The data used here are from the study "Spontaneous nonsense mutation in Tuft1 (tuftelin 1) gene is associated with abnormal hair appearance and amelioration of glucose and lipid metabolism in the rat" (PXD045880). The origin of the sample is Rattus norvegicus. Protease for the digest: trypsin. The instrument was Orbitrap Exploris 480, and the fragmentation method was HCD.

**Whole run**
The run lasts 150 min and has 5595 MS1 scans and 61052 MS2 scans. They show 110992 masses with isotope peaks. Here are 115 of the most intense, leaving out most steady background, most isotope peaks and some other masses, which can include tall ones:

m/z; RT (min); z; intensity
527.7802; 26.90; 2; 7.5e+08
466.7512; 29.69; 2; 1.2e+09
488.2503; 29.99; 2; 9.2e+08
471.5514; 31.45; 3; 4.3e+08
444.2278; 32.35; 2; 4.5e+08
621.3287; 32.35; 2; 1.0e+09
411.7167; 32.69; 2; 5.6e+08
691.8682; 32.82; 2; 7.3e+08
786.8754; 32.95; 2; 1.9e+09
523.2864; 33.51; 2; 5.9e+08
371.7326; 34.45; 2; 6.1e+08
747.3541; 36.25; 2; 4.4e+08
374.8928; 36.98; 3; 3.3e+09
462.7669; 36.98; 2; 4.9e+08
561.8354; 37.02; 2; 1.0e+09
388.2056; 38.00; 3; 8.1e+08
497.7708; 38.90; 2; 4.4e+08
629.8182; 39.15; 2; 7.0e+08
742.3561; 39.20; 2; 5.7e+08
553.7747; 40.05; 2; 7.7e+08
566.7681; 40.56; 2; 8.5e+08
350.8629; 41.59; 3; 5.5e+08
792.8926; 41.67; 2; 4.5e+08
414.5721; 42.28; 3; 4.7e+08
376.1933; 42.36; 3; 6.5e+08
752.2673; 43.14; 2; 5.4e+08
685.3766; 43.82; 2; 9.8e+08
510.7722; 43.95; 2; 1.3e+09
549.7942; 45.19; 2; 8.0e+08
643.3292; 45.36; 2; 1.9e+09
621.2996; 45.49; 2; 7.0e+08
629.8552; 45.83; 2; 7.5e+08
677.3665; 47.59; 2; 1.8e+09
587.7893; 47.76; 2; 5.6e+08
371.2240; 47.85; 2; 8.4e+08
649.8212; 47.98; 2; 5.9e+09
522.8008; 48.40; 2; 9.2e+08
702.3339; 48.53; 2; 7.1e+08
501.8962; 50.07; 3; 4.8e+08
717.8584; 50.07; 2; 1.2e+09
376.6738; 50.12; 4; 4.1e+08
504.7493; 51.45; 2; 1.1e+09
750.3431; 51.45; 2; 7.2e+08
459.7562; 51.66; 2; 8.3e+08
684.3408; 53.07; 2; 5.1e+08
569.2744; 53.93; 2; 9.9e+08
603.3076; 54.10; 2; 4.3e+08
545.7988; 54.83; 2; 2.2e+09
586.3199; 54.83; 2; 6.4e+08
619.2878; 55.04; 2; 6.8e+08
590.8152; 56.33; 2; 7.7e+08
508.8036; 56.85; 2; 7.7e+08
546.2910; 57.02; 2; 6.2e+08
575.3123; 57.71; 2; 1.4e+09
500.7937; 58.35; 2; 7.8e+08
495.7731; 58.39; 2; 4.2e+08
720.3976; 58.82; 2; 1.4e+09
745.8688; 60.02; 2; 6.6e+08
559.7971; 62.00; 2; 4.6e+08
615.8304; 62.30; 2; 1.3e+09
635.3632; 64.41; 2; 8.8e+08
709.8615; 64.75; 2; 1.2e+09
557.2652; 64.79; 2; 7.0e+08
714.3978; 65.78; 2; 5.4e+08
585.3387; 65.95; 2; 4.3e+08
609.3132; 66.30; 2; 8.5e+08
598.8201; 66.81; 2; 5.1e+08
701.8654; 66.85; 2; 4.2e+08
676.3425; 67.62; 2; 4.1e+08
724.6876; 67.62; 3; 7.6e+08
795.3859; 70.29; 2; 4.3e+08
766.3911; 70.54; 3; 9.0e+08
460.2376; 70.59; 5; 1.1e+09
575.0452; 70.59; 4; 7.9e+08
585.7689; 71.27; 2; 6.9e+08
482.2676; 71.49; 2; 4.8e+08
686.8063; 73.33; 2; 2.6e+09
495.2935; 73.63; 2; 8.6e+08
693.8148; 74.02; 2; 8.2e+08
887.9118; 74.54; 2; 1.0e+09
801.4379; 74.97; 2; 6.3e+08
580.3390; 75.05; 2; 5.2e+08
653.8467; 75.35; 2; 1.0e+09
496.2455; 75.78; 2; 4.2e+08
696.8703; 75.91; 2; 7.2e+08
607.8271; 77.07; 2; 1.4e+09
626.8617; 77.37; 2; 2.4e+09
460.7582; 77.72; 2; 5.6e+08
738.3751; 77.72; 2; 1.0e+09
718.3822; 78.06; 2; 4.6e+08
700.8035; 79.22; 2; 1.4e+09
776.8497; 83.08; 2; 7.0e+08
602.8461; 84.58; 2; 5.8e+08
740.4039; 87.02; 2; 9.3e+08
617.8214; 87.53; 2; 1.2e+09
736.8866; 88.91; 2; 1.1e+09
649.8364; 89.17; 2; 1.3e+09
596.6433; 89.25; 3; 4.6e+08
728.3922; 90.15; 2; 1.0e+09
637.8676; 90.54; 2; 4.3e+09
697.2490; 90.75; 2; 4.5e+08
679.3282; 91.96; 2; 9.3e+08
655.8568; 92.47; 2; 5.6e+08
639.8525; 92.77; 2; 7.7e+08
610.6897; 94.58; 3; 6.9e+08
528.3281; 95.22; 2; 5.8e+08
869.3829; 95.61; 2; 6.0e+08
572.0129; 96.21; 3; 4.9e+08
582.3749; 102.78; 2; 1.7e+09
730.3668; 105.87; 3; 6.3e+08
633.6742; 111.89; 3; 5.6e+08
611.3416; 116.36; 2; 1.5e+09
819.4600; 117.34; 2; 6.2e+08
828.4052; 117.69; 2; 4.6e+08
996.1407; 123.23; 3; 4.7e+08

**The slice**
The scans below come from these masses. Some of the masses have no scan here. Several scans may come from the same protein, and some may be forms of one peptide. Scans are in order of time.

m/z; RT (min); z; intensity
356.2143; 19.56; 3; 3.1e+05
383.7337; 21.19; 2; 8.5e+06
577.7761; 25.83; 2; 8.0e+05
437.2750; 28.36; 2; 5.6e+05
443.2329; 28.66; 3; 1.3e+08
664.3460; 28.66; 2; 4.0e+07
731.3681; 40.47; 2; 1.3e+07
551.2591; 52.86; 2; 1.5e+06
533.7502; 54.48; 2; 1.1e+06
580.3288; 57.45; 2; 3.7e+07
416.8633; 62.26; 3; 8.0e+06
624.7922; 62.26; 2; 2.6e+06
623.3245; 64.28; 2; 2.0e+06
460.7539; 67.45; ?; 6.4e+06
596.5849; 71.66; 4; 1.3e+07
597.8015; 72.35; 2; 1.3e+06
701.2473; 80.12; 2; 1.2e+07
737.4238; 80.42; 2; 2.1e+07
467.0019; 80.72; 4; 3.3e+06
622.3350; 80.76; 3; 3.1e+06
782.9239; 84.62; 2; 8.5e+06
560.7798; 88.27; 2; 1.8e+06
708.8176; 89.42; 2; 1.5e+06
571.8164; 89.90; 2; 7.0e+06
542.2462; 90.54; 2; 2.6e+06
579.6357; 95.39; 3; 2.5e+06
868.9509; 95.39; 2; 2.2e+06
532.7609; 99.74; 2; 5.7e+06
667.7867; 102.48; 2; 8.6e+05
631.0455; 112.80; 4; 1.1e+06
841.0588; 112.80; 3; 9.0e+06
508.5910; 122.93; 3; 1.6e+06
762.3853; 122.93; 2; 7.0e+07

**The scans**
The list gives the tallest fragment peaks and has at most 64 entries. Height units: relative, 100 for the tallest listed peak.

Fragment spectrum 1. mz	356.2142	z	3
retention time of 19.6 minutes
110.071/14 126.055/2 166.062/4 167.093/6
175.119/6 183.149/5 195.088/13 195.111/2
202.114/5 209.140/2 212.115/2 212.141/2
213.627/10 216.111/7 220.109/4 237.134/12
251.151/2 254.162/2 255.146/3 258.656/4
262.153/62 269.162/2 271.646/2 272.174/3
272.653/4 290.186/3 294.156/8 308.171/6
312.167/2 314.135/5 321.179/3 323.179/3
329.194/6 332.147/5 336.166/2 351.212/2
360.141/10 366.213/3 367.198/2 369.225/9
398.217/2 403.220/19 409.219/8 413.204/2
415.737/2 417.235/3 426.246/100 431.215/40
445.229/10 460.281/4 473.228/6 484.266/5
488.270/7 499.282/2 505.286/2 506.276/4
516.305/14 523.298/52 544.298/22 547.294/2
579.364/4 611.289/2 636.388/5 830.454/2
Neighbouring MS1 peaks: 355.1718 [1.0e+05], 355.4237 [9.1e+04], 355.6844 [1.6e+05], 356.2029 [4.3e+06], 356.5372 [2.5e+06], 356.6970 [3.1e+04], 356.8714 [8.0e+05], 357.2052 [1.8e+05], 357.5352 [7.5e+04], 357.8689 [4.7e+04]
Peak annotations: {"y1": 175.119, "y2": 272.174, "y3": 369.225, "y5": 579.364, "y5++": 290.186, "b2": 254.162, "b3": 351.212, "b4": 488.270, "y2-NH3": 255.146, "b2-NH3": 237.134, "a4": 460.281, "immonium H": 110.071}
Hits: {"RPPHPLPPR": "90%"}

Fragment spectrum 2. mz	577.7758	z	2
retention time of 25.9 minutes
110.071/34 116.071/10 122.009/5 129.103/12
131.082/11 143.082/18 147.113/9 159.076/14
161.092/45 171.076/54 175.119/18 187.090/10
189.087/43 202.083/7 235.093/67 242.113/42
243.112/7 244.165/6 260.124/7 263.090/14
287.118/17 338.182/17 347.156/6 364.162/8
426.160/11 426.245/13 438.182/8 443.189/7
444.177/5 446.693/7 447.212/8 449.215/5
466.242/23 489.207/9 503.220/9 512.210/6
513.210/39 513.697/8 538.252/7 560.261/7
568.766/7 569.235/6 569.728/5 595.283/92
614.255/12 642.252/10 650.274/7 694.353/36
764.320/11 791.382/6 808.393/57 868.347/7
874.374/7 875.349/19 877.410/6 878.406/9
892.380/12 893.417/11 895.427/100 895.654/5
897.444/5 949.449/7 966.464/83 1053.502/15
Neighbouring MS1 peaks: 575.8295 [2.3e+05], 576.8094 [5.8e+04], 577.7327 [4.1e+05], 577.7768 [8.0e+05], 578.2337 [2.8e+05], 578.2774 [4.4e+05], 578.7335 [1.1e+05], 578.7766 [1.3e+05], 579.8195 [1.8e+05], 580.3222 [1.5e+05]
Peak annotations: {"y1": 175.119, "y2": 338.182, "y3": 466.242, "y4": 595.283, "y5": 694.353, "y6": 808.393, "y7": 895.427, "y8": 966.464, "y9": 1053.502, "b2": 189.087, "b3": 260.124, "b4": 347.156, "y3-NH3": 449.215, "y7-H2O": 877.410, "y7-NH3": 878.406, "b2-H2O": 171.076, "b3-H2O": 242.113, "b5-H2O": 443.189, "b5-NH3": 444.177, "a2": 161.092, "precursor-H2O++": 568.766, "internal SA-CO": 131.082, "internal SA": 159.076, "internal SN": 202.083}
Hits: {"TSASNVEQYR": "99%"}

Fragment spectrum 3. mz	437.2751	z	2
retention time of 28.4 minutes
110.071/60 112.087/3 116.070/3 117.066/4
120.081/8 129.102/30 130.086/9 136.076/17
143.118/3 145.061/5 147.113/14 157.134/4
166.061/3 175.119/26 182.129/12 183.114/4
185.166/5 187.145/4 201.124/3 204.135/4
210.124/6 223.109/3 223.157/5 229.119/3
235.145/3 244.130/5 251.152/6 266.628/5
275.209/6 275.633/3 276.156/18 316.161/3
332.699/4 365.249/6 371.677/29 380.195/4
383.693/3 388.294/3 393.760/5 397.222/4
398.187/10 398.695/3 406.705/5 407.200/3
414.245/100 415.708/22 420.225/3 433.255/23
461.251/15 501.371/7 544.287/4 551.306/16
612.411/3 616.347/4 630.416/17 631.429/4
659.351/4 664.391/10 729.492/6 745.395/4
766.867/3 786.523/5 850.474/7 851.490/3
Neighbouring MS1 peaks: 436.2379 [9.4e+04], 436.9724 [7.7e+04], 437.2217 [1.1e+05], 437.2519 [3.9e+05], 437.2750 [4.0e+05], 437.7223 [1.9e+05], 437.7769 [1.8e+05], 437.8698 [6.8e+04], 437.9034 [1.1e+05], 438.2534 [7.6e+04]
Peak annotations: {"y1": 147.113, "y2": 275.209, "y3": 388.294, "y4": 501.371, "y5": 630.416, "y6": 729.492, "y6++": 365.249, "y7": 786.523, "y7++": 393.760, "b2": 145.061, "b3": 244.130, "y1-H2O": 129.102, "y1-NH3": 130.086, "y5-H2O": 612.411, "a2": 117.066}
Hits: {"SGVELLKK": "99%"}

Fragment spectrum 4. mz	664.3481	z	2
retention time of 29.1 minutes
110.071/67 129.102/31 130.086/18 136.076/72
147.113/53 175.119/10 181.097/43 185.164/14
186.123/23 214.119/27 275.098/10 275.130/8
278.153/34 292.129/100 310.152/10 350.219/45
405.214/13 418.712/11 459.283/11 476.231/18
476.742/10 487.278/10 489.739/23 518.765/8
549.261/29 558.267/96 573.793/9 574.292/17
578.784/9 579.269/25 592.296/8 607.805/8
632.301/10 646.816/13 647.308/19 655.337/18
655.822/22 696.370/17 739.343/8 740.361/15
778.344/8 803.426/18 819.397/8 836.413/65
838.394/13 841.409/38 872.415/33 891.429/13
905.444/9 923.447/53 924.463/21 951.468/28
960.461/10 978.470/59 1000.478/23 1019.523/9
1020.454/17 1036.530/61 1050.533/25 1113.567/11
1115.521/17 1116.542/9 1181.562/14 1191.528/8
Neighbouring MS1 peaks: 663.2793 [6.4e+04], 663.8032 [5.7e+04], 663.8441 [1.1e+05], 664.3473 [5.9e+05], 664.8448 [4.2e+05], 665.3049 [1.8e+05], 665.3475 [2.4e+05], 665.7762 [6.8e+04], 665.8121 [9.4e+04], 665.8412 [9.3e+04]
Peak annotations: {"y1": 147.113, "y2": 278.153, "y6": 740.361, "y7": 841.409, "y8": 978.470, "y8++": 489.739, "y9": 1115.521, "y9++": 558.267, "y10++": 607.805, "b3": 350.219, "b4": 487.278, "b8": 951.468, "b8++": 476.231, "b9": 1050.533, "b10": 1181.562, "y1-H2O": 129.102, "y1-NH3": 130.086, "y8-H2O": 960.461, "y9-H2O++": 549.261, "a2": 185.164, "a4": 459.283, "precursor-H2O++": 655.337, "immonium H": 110.071}
Hits: {"IVHHTSFEVMK": "99%"}

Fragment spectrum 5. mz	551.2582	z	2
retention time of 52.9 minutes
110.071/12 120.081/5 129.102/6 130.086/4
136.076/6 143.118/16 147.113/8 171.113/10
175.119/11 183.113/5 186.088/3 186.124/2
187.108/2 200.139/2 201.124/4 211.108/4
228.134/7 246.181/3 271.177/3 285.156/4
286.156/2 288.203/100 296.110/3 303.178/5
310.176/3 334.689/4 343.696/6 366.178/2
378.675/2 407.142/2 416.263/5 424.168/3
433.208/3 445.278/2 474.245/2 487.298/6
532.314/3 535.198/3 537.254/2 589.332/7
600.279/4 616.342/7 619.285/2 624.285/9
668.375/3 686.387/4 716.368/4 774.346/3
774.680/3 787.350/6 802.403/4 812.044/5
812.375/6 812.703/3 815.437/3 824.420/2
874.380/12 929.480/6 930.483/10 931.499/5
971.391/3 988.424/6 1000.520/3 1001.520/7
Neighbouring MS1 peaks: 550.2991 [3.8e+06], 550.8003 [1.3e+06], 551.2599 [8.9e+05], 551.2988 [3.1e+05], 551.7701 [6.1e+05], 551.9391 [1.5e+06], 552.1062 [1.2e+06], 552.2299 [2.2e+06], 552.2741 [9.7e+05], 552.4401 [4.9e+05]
Peak annotations: {"y1": 147.113, "y2": 296.110, "y3": 424.168, "y4": 537.254, "y5": 624.285, "y6": 787.350, "y7": 874.380, "y8": 988.424, "b2": 228.134, "y1-H2O": 129.102, "y1-NH3": 130.086, "y3-NH3": 407.142, "y8-NH3": 971.391, "b2-NH3": 211.108, "a2": 200.139, "immonium Y": 136.076}
Hits: {"LNSYSLQC[Methylthio]K": "99%"}

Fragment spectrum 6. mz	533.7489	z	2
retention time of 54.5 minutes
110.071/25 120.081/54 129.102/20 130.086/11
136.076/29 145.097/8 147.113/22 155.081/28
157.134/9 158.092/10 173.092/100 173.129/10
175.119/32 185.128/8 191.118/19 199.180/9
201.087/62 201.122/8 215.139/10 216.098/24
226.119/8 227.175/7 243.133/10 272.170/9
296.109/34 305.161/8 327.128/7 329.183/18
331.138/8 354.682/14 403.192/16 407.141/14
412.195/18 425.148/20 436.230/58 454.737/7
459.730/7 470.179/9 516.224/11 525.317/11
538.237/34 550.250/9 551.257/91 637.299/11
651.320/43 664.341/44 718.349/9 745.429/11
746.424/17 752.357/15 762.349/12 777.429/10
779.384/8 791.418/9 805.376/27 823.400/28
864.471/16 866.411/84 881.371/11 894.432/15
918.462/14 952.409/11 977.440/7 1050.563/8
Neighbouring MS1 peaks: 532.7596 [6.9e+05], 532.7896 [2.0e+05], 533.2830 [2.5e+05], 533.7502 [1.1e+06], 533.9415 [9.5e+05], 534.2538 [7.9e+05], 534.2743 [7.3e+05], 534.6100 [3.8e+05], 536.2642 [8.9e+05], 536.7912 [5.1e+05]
Peak annotations: {"y1": 147.113, "y2": 296.109, "y3": 425.148, "y4": 538.237, "y5": 651.320, "y6": 779.384, "y7": 866.411, "b2": 201.087, "y1-H2O": 129.102, "y1-NH3": 130.086, "y3-H2O": 407.141, "y6-NH3": 762.349, "y8-H2O": 977.440, "a2": 173.092, "internal SQL": 329.183}
Hits: {"AESQLLEC[Methylthio]K": "99%"}
Probably co-isolated: AFGHHSVSLLDGGFR, charge 3, m/z 533.94; its peaks: y1 175.119, y4 436.230, b5 550.250, y5 551.257, y6 664.341, y7 777.429, y10 1050.563

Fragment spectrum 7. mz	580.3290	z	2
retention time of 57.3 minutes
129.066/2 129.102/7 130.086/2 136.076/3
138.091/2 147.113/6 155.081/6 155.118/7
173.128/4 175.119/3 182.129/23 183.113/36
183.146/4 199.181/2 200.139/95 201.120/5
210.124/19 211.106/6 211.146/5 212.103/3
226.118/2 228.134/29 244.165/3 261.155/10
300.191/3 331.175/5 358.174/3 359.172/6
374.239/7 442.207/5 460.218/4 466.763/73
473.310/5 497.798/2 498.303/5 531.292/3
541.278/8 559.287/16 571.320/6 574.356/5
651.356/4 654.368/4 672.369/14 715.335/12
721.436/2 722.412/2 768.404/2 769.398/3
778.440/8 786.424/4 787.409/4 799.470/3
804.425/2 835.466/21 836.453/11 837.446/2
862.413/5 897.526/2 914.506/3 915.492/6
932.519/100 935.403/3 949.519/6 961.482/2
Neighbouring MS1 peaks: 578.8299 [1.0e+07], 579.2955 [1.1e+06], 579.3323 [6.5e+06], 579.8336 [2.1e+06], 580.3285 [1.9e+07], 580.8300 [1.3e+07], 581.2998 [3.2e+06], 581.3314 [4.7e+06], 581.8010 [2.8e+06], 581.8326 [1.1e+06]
Peak annotations: {"y1": 147.113, "y2": 261.155, "y3": 374.239, "y4": 473.310, "y5": 574.356, "y7": 778.440, "y8": 835.466, "y9": 932.519, "y9++": 466.763, "b2": 228.134, "y1-H2O": 129.102, "y1-NH3": 130.086, "y9-H2O": 914.506, "y9-NH3": 915.492, "b2-H2O": 210.124, "b2-NH3": 211.106, "b8-H2O": 768.404, "a2": 200.139, "precursor-H2O++": 571.320, "internal PG": 155.081, "internal PGG": 212.103, "internal PGGF": 359.172, "internal PGGFT": 460.218, "internal PGGFTV": 559.287}
Hits: {"QVPGGFTVINK": "99%"}

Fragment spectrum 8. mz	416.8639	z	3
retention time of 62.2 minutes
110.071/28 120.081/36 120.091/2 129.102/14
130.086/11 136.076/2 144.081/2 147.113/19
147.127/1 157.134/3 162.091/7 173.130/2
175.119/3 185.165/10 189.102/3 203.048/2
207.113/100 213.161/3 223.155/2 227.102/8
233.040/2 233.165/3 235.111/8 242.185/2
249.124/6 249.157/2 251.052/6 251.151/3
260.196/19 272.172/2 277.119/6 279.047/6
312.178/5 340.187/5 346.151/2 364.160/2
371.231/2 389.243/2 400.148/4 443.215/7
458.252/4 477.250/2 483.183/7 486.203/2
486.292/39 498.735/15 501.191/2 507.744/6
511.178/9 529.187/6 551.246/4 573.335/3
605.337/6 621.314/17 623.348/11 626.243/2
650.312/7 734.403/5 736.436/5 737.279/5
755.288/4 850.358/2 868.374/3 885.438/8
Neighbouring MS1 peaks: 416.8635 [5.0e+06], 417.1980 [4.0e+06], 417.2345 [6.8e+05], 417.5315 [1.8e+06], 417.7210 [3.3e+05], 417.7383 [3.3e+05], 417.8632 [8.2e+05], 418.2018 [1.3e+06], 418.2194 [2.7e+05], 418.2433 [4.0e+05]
Peak annotations: {"y1": 147.113, "y2": 260.196, "y3": 389.243, "y4": 486.292, "y5": 623.348, "y5++": 312.178, "y6": 736.436, "y7": 885.438, "y7++": 443.215, "y8++": 507.744, "b2": 235.111, "b5": 626.243, "y1-H2O": 129.102, "y1-NH3": 130.086, "y2-H2O": 242.185, "y3-H2O": 371.231, "y5-H2O": 605.337, "y8-H2O++": 498.735, "a2": 207.113, "internal LH-CO": 223.155, "internal PE": 227.102, "internal FE-CO": 249.124, "internal EC[Methylthio]-CO": 251.052, "internal LH": 251.151, "internal FE": 277.119, "internal EC[Methylthio]": 279.047, "internal PEI": 340.187, "internal HPE-H2O": 346.151, "internal HPE": 364.160, "internal C[Methylthio]LH": 400.148, "internal EC[Methylthio]LH": 529.187, "immonium H": 110.071, "immonium F": 120.081}
Hits: {"SFEC[Methylthio]LHPEIK": "99%"}

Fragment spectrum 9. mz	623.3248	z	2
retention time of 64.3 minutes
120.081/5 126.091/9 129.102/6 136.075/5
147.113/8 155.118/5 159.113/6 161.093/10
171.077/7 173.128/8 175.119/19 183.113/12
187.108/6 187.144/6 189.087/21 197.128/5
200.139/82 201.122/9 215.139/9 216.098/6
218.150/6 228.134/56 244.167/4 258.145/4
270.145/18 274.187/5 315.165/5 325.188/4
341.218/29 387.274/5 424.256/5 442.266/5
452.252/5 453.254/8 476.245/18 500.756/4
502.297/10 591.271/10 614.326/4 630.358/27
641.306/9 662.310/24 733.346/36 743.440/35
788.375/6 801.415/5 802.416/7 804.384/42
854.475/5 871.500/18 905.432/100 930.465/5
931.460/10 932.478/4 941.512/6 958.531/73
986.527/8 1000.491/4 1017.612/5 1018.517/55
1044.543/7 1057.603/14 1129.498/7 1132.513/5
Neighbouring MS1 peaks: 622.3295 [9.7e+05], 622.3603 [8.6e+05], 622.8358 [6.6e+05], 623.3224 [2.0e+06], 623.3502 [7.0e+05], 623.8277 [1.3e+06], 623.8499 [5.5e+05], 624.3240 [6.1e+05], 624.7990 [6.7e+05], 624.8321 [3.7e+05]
Peak annotations: {"y1": 175.119, "y4": 476.245, "y5": 591.271, "y6": 662.310, "y7": 733.346, "y8": 804.384, "y9": 905.432, "y10": 1018.517, "b2": 228.134, "b3": 341.218, "b4": 442.266, "y10-H2O++": 500.756, "b4-H2O": 424.256, "a2": 200.139, "precursor-H2O++": 614.326, "internal LT-CO": 187.144, "internal LT-H2O": 197.128, "internal LT": 215.139, "internal TAAA": 315.165}
Hits: {"NLLTAAADATER": "99%"}

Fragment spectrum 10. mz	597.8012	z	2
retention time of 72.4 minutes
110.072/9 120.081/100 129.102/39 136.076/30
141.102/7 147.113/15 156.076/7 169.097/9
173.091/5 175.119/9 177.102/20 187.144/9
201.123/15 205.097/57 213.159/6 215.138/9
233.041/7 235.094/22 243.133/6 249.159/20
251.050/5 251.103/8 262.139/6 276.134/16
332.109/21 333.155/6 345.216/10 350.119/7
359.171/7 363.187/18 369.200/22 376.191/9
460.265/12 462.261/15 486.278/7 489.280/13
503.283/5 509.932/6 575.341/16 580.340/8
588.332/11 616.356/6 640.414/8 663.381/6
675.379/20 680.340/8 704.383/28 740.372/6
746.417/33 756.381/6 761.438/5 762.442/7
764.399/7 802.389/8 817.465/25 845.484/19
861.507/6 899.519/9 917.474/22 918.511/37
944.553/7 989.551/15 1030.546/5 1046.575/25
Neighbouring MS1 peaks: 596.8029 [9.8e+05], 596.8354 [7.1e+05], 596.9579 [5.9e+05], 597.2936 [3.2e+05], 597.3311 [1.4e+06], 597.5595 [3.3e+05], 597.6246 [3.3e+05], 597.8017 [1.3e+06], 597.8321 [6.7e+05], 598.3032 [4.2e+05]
Peak annotations: {"y1": 175.119, "y4": 376.191, "y5": 489.280, "y7": 675.379, "y8": 746.417, "y9": 845.484, "y10": 944.553, "b2": 251.050, "b3": 350.119, "y4-NH3": 359.171, "b2-H2O": 233.041, "b3-H2O": 332.109}
Hits: {"C[Methylthio]TVVASVLGSGR": "99%"}
Probably co-isolated: FGATLEIVTDK, charge 2, m/z 597.33; its peaks: y1 147.113, b2 205.097, y2 262.139, b3 276.134, y3 363.187, y5 575.341, y6 704.383, y7 817.465, y8 918.511, y9 989.551, y10 1046.575

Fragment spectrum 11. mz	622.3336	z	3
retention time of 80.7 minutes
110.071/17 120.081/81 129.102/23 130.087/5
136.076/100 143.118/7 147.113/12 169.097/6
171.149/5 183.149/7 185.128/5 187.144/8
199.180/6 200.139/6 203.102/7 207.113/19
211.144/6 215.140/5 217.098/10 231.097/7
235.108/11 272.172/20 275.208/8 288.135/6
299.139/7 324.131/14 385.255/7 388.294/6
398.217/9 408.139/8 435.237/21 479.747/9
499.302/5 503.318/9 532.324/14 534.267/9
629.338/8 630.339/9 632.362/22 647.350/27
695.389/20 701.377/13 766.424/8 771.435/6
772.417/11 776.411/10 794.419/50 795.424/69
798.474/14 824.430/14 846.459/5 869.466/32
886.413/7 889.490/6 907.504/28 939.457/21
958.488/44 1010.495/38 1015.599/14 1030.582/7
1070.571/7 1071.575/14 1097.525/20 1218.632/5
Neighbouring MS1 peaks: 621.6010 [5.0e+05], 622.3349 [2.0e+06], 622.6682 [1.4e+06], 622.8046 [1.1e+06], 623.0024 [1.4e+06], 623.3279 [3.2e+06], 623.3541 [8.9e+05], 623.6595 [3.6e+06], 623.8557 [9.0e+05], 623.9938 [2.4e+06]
Peak annotations: {"y1": 147.113, "y2": 275.208, "y3": 388.294, "y4": 503.318, "y5": 632.362, "y6": 795.424, "y6++": 398.217, "y7": 958.488, "y7++": 479.747, "y8": 1071.575, "y9": 1218.632, "y12++": 771.435, "b3": 324.131, "b5": 534.267, "b6": 647.350, "b7": 794.419, "b8": 907.504, "b9": 1070.571, "y1-H2O": 129.102, "y1-NH3": 130.087, "b6-H2O": 629.338, "b7-H2O": 776.411, "b8-H2O": 889.490, "a7": 766.424, "internal PI-CO": 183.149, "internal PI": 211.144, "internal YED": 408.139, "immonium H": 110.071, "immonium F": 120.081, "immonium Y": 136.076}
Hits: {"EGHPILFLYYEDLKK": "99%"}
Probably co-isolated: FSADEYFIPR, charge 2, m/z 622.80; its peaks: b2 235.108, y2 272.172, y3 385.255, y4 532.324, y5 695.389, y6 824.430, y7 939.457, y8 1010.495, y9 1097.525

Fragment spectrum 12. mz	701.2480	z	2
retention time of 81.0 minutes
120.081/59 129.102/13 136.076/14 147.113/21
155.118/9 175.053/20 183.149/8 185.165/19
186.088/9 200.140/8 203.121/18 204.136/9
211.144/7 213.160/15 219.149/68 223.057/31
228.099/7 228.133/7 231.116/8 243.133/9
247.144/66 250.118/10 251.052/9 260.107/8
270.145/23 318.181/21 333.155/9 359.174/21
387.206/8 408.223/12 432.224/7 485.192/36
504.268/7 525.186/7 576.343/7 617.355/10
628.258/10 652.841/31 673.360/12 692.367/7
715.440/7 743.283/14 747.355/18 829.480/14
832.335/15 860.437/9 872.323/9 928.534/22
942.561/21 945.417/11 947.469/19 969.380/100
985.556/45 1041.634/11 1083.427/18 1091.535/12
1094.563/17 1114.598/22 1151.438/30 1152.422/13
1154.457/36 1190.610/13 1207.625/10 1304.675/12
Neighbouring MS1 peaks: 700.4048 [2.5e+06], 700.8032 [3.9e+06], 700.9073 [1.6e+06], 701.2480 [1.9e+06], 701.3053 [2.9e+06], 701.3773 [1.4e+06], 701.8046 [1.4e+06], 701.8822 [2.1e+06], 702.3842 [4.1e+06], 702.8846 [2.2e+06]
Peak annotations: {"y1": 147.113, "y6": 832.335, "y7": 945.417, "y9": 1151.438, "b2": 251.052, "y1-H2O": 129.102, "a2": 223.057, "immonium Y": 136.076}
Hits: {"TC[Methylthio]GC[Methylthio]LDEDYYK": "90%"}
Probably co-isolated: VFANPEDC[Methylthio]AGFGK, charge 2, m/z 700.80; its peaks: y2 204.136, b2 247.144, b3 318.181, y4 408.223, b4 432.224, y6 628.258, y7 743.283, y8 872.323, y9 969.380, y10 1083.427, y11 1154.457

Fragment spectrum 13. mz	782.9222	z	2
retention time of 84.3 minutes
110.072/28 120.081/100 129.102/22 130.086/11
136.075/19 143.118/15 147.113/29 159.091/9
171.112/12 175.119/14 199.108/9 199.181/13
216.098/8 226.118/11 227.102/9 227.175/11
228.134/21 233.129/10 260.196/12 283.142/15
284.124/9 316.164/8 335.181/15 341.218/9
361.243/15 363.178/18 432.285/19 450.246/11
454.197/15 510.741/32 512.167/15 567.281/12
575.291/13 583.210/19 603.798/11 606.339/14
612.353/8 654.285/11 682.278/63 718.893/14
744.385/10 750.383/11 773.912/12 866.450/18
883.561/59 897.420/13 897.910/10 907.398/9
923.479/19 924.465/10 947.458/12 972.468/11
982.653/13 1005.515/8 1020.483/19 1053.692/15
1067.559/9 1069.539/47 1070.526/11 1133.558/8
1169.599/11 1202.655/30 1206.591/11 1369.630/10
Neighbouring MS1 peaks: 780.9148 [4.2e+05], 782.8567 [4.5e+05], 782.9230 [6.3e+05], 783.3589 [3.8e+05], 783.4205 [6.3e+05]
Peak annotations: {"y1": 147.113, "y2": 260.196, "y3": 361.243, "y4": 432.285, "y8": 883.561, "y11": 1202.655, "y13++": 718.893, "b3": 226.118, "b4": 363.178, "b5": 512.167, "b6": 583.210, "b7": 682.278, "b9": 907.398, "b9++": 454.197, "b10": 1020.483, "b10++": 510.741, "b11": 1133.558, "b11++": 567.281, "y1-H2O": 129.102, "y1-NH3": 130.086, "a4": 335.181, "a7": 654.285, "precursor-H2O++": 773.912, "internal AV-CO": 143.118, "internal AV": 171.112, "internal LI-CO": 199.181, "internal LI": 227.175, "immonium H": 110.072}
Hits: {"AGPHC[Methylthio]AVPQLIATLK": "99%"}

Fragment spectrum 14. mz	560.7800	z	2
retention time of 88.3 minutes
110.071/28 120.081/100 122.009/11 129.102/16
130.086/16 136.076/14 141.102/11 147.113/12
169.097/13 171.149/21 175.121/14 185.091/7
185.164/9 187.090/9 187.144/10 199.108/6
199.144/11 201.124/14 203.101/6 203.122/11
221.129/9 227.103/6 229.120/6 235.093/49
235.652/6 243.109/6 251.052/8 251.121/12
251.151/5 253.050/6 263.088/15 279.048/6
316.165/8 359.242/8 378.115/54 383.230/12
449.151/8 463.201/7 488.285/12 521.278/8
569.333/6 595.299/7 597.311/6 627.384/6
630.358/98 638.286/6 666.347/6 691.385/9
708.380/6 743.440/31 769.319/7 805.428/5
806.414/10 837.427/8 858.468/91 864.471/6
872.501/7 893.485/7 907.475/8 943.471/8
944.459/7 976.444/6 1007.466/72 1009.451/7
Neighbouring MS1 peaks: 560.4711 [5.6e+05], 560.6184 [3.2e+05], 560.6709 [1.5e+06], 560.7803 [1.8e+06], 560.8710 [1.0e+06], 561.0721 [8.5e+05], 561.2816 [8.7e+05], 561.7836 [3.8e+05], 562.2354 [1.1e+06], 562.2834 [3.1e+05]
Peak annotations: {"y1": 175.121, "y3": 359.242, "y4": 488.285, "y6": 630.358, "y7": 743.440, "y8": 858.468, "y9": 1007.466, "b2": 263.088, "b3": 378.115, "a2": 235.093, "internal DI-CO": 201.124, "internal DI": 229.120, "internal C[Methylthio]DIA": 449.151}
Hits: {"IC[Methylthio]DIAAELAR": "99%"}

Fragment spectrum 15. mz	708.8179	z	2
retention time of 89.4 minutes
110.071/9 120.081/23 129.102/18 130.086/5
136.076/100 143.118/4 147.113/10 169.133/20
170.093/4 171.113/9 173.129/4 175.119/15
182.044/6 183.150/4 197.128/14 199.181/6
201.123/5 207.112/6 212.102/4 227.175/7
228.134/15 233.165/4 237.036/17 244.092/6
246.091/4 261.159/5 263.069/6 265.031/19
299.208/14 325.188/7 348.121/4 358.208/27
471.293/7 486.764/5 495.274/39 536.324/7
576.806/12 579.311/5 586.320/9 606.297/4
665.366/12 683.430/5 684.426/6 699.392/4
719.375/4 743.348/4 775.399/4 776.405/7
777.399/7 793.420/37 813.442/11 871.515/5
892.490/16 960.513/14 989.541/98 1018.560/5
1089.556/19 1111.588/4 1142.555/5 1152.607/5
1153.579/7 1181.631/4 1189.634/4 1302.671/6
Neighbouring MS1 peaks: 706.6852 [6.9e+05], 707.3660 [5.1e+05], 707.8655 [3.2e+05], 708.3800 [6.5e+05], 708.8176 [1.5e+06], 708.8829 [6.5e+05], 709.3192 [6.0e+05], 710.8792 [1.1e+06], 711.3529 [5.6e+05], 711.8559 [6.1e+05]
Peak annotations: {"y1": 175.119, "y4": 536.324, "y5": 665.366, "y6": 793.420, "y7": 892.490, "y8": 989.541, "y8++": 495.274, "y9": 1152.607, "y9++": 576.806, "b2": 265.031, "y8-NH3++": 486.764, "a2": 237.036, "internal PV-CO": 169.133, "internal PV": 197.128, "internal FI-CO": 233.165, "internal FI": 261.159, "internal PVQ": 325.188, "immonium F": 120.081, "immonium Y": 136.076}
Hits: {"DC[Methylthio]YPVQETFIR": "99%"}
Probably co-isolated: LGGVEFNIDLPNK, charge 2, m/z 708.38; its peaks: y1 147.113, b2 171.113, b3 228.134, y3 358.208, y4 471.293, y5 586.320, y7 813.442, y8 960.513, y9 1089.556, y12 1302.671

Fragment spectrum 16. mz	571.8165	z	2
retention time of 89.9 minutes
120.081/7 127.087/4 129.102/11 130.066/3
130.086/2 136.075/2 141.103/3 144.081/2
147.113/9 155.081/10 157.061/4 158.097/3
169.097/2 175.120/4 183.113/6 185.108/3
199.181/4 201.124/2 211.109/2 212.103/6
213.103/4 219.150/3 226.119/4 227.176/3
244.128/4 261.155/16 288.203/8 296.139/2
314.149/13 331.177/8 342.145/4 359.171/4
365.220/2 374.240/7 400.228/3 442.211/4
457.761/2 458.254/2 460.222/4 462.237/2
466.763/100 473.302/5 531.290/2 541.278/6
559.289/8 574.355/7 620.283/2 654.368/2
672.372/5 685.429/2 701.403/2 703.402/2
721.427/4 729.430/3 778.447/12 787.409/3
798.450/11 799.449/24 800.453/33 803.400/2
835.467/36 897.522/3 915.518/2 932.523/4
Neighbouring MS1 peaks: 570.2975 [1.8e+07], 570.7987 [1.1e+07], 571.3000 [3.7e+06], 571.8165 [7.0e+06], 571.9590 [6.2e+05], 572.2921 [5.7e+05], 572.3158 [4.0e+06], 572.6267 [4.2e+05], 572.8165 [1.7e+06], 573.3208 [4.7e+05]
Compared with scan 7, the neutral mass is about 17.02 Da lighter. Recurring here: scan 7's y1, y2, y3, y5, y7, y8, y9 and y9++. Moved by the same mass: that scan's b2 to 211.109.
Peak annotations: {"y1": 147.113, "y2": 261.155, "y3": 374.240, "y5": 574.355, "y6": 721.427, "y7": 778.447, "y8": 835.467, "y9": 932.523, "y9++": 466.763, "b2": 211.109, "y1-H2O": 129.102, "y1-NH3": 130.086, "y2-NH3": 244.128, "y9-H2O++": 457.761, "y9-NH3++": 458.254, "a2": 183.113, "internal PG-CO": 127.087, "internal PG": 155.081, "internal TV": 201.124, "internal PGG": 212.103, "internal PGGF": 359.171, "internal PGGFT": 460.222, "internal PGGFTV": 559.289, "immonium F": 120.081}
Hits: {"[Gln->pyro-Glu]-QVPGGFTVINK": "99%"}

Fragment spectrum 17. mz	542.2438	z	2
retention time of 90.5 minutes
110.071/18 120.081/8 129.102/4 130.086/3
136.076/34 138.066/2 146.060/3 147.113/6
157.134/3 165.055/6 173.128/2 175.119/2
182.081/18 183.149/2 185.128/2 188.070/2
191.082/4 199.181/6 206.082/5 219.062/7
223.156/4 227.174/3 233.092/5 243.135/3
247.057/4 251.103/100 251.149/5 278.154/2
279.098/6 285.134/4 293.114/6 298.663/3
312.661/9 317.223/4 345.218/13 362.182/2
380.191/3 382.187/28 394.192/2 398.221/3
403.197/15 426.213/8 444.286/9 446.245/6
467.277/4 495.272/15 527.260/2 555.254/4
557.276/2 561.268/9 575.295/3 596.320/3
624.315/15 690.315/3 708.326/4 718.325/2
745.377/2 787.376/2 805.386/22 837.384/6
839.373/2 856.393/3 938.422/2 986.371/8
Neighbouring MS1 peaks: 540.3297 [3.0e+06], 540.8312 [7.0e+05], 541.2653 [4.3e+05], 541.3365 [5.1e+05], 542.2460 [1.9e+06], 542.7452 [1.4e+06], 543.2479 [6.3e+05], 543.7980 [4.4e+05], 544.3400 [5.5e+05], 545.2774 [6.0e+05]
Peak annotations: {"y1": 182.081, "y4": 561.268, "y5": 708.326, "y6": 805.386, "y6++": 403.197, "b2": 279.098, "y2-H2O": 293.114, "y5-H2O": 690.315, "y6-H2O": 787.376, "y6-H2O++": 394.192, "a2": 251.103, "internal HI-CO": 223.156, "internal IE": 243.135, "internal HI": 251.149, "internal FH": 285.134, "internal HIE-H2O": 362.182, "internal HIE": 380.191, "internal PFH": 382.187, "internal FHI": 398.221, "internal PFHI": 495.272, "internal FHIE": 527.260, "internal PFHIE": 624.315, "immonium H": 110.071, "immonium F": 120.081, "immonium Y": 136.076}
Hits: {"DYPFHIEY": "95%"}

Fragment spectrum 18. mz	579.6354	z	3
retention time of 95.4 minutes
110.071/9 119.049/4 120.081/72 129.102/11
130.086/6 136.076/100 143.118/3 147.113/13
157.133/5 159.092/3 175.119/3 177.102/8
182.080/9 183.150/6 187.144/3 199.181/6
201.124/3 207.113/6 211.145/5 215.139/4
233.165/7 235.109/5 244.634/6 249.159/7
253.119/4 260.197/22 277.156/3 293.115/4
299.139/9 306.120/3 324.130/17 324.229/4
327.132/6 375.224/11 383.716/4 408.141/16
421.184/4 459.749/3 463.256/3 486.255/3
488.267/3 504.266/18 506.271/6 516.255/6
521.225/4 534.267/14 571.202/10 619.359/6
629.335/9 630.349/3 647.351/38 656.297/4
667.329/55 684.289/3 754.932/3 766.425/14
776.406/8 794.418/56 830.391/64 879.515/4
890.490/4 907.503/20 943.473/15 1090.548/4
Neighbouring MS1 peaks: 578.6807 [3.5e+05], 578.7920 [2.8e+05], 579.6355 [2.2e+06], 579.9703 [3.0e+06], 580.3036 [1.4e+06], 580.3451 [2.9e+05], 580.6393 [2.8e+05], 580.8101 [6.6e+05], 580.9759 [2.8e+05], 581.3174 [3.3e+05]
Compared with scan 11, this peptide measures about 128.09 Da lighter. The peaks in common include that scan's b3, b5, b6, b7, b8 and y1. Shifted by that mass: scan 11's y3 to 260.197 (y2 here), y4 to 375.224 (y3 here), y5 to 504.266 (y4 here), y6 to 667.329 (y5 here), y7 to 830.391 (y6 here).
Peak annotations: {"y1": 147.113, "y2": 260.197, "y3": 375.224, "y4": 504.266, "y5": 667.329, "y6": 830.391, "y7": 943.473, "y8": 1090.548, "b3": 324.130, "b4": 421.184, "b5": 534.267, "b6": 647.351, "b7": 794.418, "b8": 907.503, "y1-H2O": 129.102, "y1-NH3": 130.086, "y4-H2O": 486.255, "b3-H2O": 306.120, "b5-H2O": 516.255, "b6-H2O": 629.335, "b7-H2O": 776.406, "a5": 506.271, "a6": 619.359, "a7": 766.425, "internal PI-CO": 183.150, "internal PI": 211.145, "internal LY-CO": 249.159, "internal LY": 277.156, "internal YE": 293.115, "internal YY-CO": 299.139, "internal PIL": 324.229, "internal YY": 327.132, "internal YED": 408.141, "internal YEDL": 521.225, "internal YYED": 571.202, "immonium H": 110.071, "immonium F": 120.081, "immonium Y": 136.076}
Hits: {"EGHPILFLYYEDLK": "99%"}

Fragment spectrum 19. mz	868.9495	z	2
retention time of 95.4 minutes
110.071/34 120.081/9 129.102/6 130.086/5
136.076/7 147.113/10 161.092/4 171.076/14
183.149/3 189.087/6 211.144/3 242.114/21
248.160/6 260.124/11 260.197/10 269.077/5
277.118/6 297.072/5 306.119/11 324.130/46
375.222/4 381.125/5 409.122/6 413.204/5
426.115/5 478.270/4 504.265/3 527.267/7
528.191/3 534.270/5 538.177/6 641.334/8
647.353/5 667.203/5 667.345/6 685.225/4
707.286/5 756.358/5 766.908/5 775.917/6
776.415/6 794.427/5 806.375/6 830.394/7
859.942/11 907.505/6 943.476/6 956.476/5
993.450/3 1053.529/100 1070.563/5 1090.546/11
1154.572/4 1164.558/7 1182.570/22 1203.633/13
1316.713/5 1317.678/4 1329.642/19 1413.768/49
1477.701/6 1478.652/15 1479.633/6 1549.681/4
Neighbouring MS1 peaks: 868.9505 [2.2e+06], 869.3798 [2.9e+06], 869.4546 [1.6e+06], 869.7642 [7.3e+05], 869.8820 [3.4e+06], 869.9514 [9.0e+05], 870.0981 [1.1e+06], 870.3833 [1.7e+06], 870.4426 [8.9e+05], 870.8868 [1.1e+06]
Same neutral mass as scan 18, in a different charge state and at about the same time. Recurring here: scan 18's b8, y1, y2, y3, y4, y6, y7 and y8.
Peak annotations: {"y1": 147.113, "y2": 260.197, "y3": 375.222, "y4": 504.265, "y6": 830.394, "y7": 943.476, "y8": 1090.546, "y9": 1203.633, "y10": 1316.713, "y11": 1413.768, "y12++": 775.917, "b3": 324.130, "b5": 534.270, "b6": 647.353, "b7": 794.427, "b8": 907.505, "b9": 1070.563, "b12": 1477.701, "y1-H2O": 129.102, "y1-NH3": 130.086, "y12-H2O++": 766.908, "b3-H2O": 306.119, "b7-H2O": 776.415, "precursor-H2O++": 859.942, "internal PI-CO": 183.149, "internal PI": 211.144, "immonium H": 110.071, "immonium F": 120.081, "immonium Y": 136.076}
Hits: {"EGHPILFLYYEDLK": "99%"}

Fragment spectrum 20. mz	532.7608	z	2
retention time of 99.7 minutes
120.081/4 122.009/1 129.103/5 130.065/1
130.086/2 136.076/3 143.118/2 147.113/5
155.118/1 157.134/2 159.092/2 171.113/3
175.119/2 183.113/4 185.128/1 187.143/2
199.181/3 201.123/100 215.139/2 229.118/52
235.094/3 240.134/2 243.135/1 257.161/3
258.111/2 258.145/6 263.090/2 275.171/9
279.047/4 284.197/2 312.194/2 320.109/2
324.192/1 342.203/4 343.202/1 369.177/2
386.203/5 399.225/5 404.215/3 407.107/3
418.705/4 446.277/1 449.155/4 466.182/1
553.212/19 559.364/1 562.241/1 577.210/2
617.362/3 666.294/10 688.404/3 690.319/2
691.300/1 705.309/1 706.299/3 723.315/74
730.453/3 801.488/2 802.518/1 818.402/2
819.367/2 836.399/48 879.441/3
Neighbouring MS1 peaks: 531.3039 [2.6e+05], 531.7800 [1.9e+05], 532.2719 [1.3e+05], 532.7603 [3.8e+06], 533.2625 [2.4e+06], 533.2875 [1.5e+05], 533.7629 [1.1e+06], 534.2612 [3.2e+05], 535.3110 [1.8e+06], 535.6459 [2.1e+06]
Peak annotations: {"y1": 147.113, "y2": 275.171, "y3": 404.215, "y4": 553.212, "y5": 666.294, "y6": 723.315, "y7": 836.399, "y7++": 418.705, "b2": 229.118, "b3": 342.203, "b4": 399.225, "y1-H2O": 129.103, "y1-NH3": 130.086, "y2-H2O": 257.161, "y2-NH3": 258.145, "y3-H2O": 386.203, "y6-H2O": 705.309, "y6-NH3": 706.299, "y7-NH3": 819.367, "b3-H2O": 324.192, "a2": 201.123, "internal LG-CO": 143.118, "internal LG": 171.113, "internal LC[Methylthio]-CO": 235.094, "internal EQ": 258.111, "internal LC[Methylthio]": 263.090, "internal C[Methylthio]E": 279.047, "internal LLG": 284.197, "internal GLC[Methylthio]": 320.109, "internal C[Methylthio]EQ": 407.107, "internal GLC[Methylthio]E": 449.155}
Hits: {"DLLGLC[Methylthio]EQK": "99%"}

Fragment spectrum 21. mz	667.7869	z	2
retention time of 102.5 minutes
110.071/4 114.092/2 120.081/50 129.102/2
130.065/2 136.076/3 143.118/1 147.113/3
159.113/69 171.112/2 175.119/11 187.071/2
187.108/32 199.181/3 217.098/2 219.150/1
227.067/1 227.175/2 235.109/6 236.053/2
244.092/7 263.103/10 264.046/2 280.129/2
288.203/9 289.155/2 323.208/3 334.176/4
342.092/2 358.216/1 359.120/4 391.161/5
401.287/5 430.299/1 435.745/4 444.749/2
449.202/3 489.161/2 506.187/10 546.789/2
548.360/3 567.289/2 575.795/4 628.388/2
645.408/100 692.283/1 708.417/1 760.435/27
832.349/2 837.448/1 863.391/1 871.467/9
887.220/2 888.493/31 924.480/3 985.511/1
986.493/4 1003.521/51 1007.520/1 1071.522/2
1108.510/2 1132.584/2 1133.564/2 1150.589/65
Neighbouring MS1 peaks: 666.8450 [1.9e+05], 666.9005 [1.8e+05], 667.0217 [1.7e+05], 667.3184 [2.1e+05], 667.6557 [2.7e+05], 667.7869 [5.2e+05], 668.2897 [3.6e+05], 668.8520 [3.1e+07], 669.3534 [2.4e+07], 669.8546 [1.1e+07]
Peak annotations: {"y1": 147.113, "y4": 430.299, "y6": 708.417, "y7": 837.448, "y8": 924.480, "y9": 1071.522, "b2": 264.046, "y1-H2O": 129.102, "y9-CH4SO": 1007.520, "a2": 236.053, "immonium F": 120.081}
Hits: {"NC[Methylthio]M[Oxidation]SEFMGLIK": "90%"}

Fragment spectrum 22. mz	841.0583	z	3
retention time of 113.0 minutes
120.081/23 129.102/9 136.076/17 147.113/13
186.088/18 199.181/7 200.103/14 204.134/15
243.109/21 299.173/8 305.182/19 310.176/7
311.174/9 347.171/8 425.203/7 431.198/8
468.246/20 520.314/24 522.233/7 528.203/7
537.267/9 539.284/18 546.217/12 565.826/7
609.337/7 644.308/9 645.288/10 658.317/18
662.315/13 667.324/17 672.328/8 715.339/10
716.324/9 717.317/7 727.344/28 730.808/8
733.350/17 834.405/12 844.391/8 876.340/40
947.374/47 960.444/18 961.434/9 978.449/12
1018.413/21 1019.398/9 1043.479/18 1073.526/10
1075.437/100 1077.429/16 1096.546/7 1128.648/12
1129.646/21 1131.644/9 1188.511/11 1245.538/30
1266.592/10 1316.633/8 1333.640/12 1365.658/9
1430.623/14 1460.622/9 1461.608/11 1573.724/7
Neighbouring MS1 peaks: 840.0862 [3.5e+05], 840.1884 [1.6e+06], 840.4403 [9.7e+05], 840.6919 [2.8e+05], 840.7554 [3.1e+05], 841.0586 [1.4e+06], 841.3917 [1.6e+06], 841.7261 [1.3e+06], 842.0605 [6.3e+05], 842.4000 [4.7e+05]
Peak annotations: {"y1": 147.113, "y2": 204.134, "y3": 305.182, "y4": 468.246, "y5": 539.284, "y7": 727.344, "y8": 876.340, "y9": 947.374, "y10": 1018.413, "y11": 1075.437, "y12": 1188.511, "y13": 1245.538, "y15": 1430.623, "y18++": 844.391, "b2": 200.103, "b3": 347.171, "b6": 662.315, "b7": 733.350, "b8": 834.405, "b10": 978.449, "b14": 1333.640, "y1-H2O": 129.102, "b5-NH3": 546.217, "b6-H2O": 644.308, "b6-NH3": 645.288, "b7-H2O": 715.339, "b7-NH3": 716.324, "b10-H2O": 960.444, "b10-NH3": 961.434, "b11-H2O": 1073.526, "internal GQ": 186.088, "internal GQG": 243.109, "internal LGQ": 299.173, "immonium F": 120.081, "immonium Y": 136.076}
Hits: {"QAFTDVATGSLGQGLGAAC[Methylthio]GMAYTGK": "99%"}

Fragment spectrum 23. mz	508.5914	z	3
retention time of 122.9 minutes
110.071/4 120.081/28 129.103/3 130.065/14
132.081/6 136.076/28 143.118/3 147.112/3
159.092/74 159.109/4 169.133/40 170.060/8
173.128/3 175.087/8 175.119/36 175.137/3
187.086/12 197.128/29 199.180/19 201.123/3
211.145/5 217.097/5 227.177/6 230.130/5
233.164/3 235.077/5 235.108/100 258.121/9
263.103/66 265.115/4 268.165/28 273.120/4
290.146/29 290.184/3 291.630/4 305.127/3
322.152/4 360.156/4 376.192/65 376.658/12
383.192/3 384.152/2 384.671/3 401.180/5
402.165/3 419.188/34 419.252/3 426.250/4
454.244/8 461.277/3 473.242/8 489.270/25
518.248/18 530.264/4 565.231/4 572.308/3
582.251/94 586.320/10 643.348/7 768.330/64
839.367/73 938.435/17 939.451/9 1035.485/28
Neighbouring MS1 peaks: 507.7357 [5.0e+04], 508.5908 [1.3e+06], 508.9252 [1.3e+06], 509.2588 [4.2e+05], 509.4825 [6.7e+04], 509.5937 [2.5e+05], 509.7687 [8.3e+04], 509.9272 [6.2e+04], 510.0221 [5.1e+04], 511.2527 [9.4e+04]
Peak annotations: {"y1": 175.119, "y2": 290.146, "y3": 419.188, "y4": 582.251, "y4++": 291.630, "y5": 768.330, "y5++": 384.671, "y6": 839.367, "y7": 938.435, "y8": 1035.485, "y8++": 518.248, "b2": 263.103, "b4": 489.270, "b5": 586.320, "y2-NH3": 273.120, "y3-H2O": 401.180, "y3-NH3": 402.165, "a2": 235.108, "a4": 461.277, "internal PV-CO": 169.133, "internal PV": 197.128, "internal LI-CO": 199.180, "internal IP": 211.145, "internal LI": 227.177, "internal AW-CO": 230.130, "internal AW": 258.121, "internal PVA": 268.165, "internal PVAW": 454.244, "immonium F": 120.081, "immonium Y": 136.076, "immonium W": 159.092}
Hits: {"DFLIPVAWYEDR": "99%"}

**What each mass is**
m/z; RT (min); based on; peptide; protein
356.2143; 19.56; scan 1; RPPHPLPPR; Tpr
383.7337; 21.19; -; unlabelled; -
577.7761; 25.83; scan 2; TSASNVEQYR; Tpr
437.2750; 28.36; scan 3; SGVELLKK; Sult1b1
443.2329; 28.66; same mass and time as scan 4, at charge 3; IVHHTSFEVMK; Sult1b1
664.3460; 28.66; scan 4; IVHHTSFEVMK; Sult1b1
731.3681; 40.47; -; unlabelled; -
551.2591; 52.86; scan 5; LNSYSLQC[Methylthio]K; Clec2d11
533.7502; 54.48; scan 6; AESQLLEC[Methylthio]K; Tpr
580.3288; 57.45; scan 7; QVPGGFTVINK; Hgd
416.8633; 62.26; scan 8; SFEC[Methylthio]LHPEIK; Cfi
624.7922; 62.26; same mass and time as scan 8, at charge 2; SFEC[Methylthio]LHPEIK; Cfi
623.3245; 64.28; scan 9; NLLTAAADATER; Abcd1
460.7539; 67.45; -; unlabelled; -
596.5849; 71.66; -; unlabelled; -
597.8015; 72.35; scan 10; C[Methylthio]TVVASVLGSGR; Nlrx1
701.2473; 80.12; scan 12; TC[Methylthio]GC[Methylthio]LDEDYYK; Hgd
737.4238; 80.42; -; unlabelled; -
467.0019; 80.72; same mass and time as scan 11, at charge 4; EGHPILFLYYEDLKK; Sult1b1
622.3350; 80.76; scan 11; EGHPILFLYYEDLKK; Sult1b1
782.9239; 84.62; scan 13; AGPHC[Methylthio]AVPQLIATLK; Pf4
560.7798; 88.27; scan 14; IC[Methylthio]DIAAELAR; Ipo5
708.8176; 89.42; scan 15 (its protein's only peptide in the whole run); DC[Methylthio]YPVQETFIR; Epdr1 (rests on one peptide)
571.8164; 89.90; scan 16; [Gln->pyro-Glu]-QVPGGFTVINK; Hgd
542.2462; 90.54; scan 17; DYPFHIEY; Akr1e2
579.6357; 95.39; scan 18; EGHPILFLYYEDLK; Sult1b1
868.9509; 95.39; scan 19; EGHPILFLYYEDLK; Sult1b1
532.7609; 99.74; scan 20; DLLGLC[Methylthio]EQK; Xpo1
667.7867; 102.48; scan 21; NC[Methylthio]M[Oxidation]SEFMGLIK; Hgd
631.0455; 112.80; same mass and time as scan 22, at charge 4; QAFTDVATGSLGQGLGAAC[Methylthio]GMAYTGK; Tkt
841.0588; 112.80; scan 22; QAFTDVATGSLGQGLGAAC[Methylthio]GMAYTGK; Tkt
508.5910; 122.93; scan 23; DFLIPVAWYEDR; Hgd
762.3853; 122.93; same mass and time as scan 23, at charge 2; DFLIPVAWYEDR; Hgd

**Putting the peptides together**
- Scans 1, 2 and 6: 3 peptides of Nucleoprotein TPR (Tpr, F1MA98). These scans cover residues 957-966, 1120-1128 and 2073-2081 of its 2360 residues.
- Scans 3, 4, 11, 18 and 19: 4 peptides of Sulfotransferase 1B1 (Sult1b1, P52847). These scans cover residues 92-99, 185-199 and 224-234 of its 299 residues.
- Scans 7, 12, 16, 21 and 23: 4 peptides of Homogentisate 1,2-dioxygenase (Hgd, A6IR88). These scans cover residues 226-248, 337-347 and 415-425 of its 445 residues.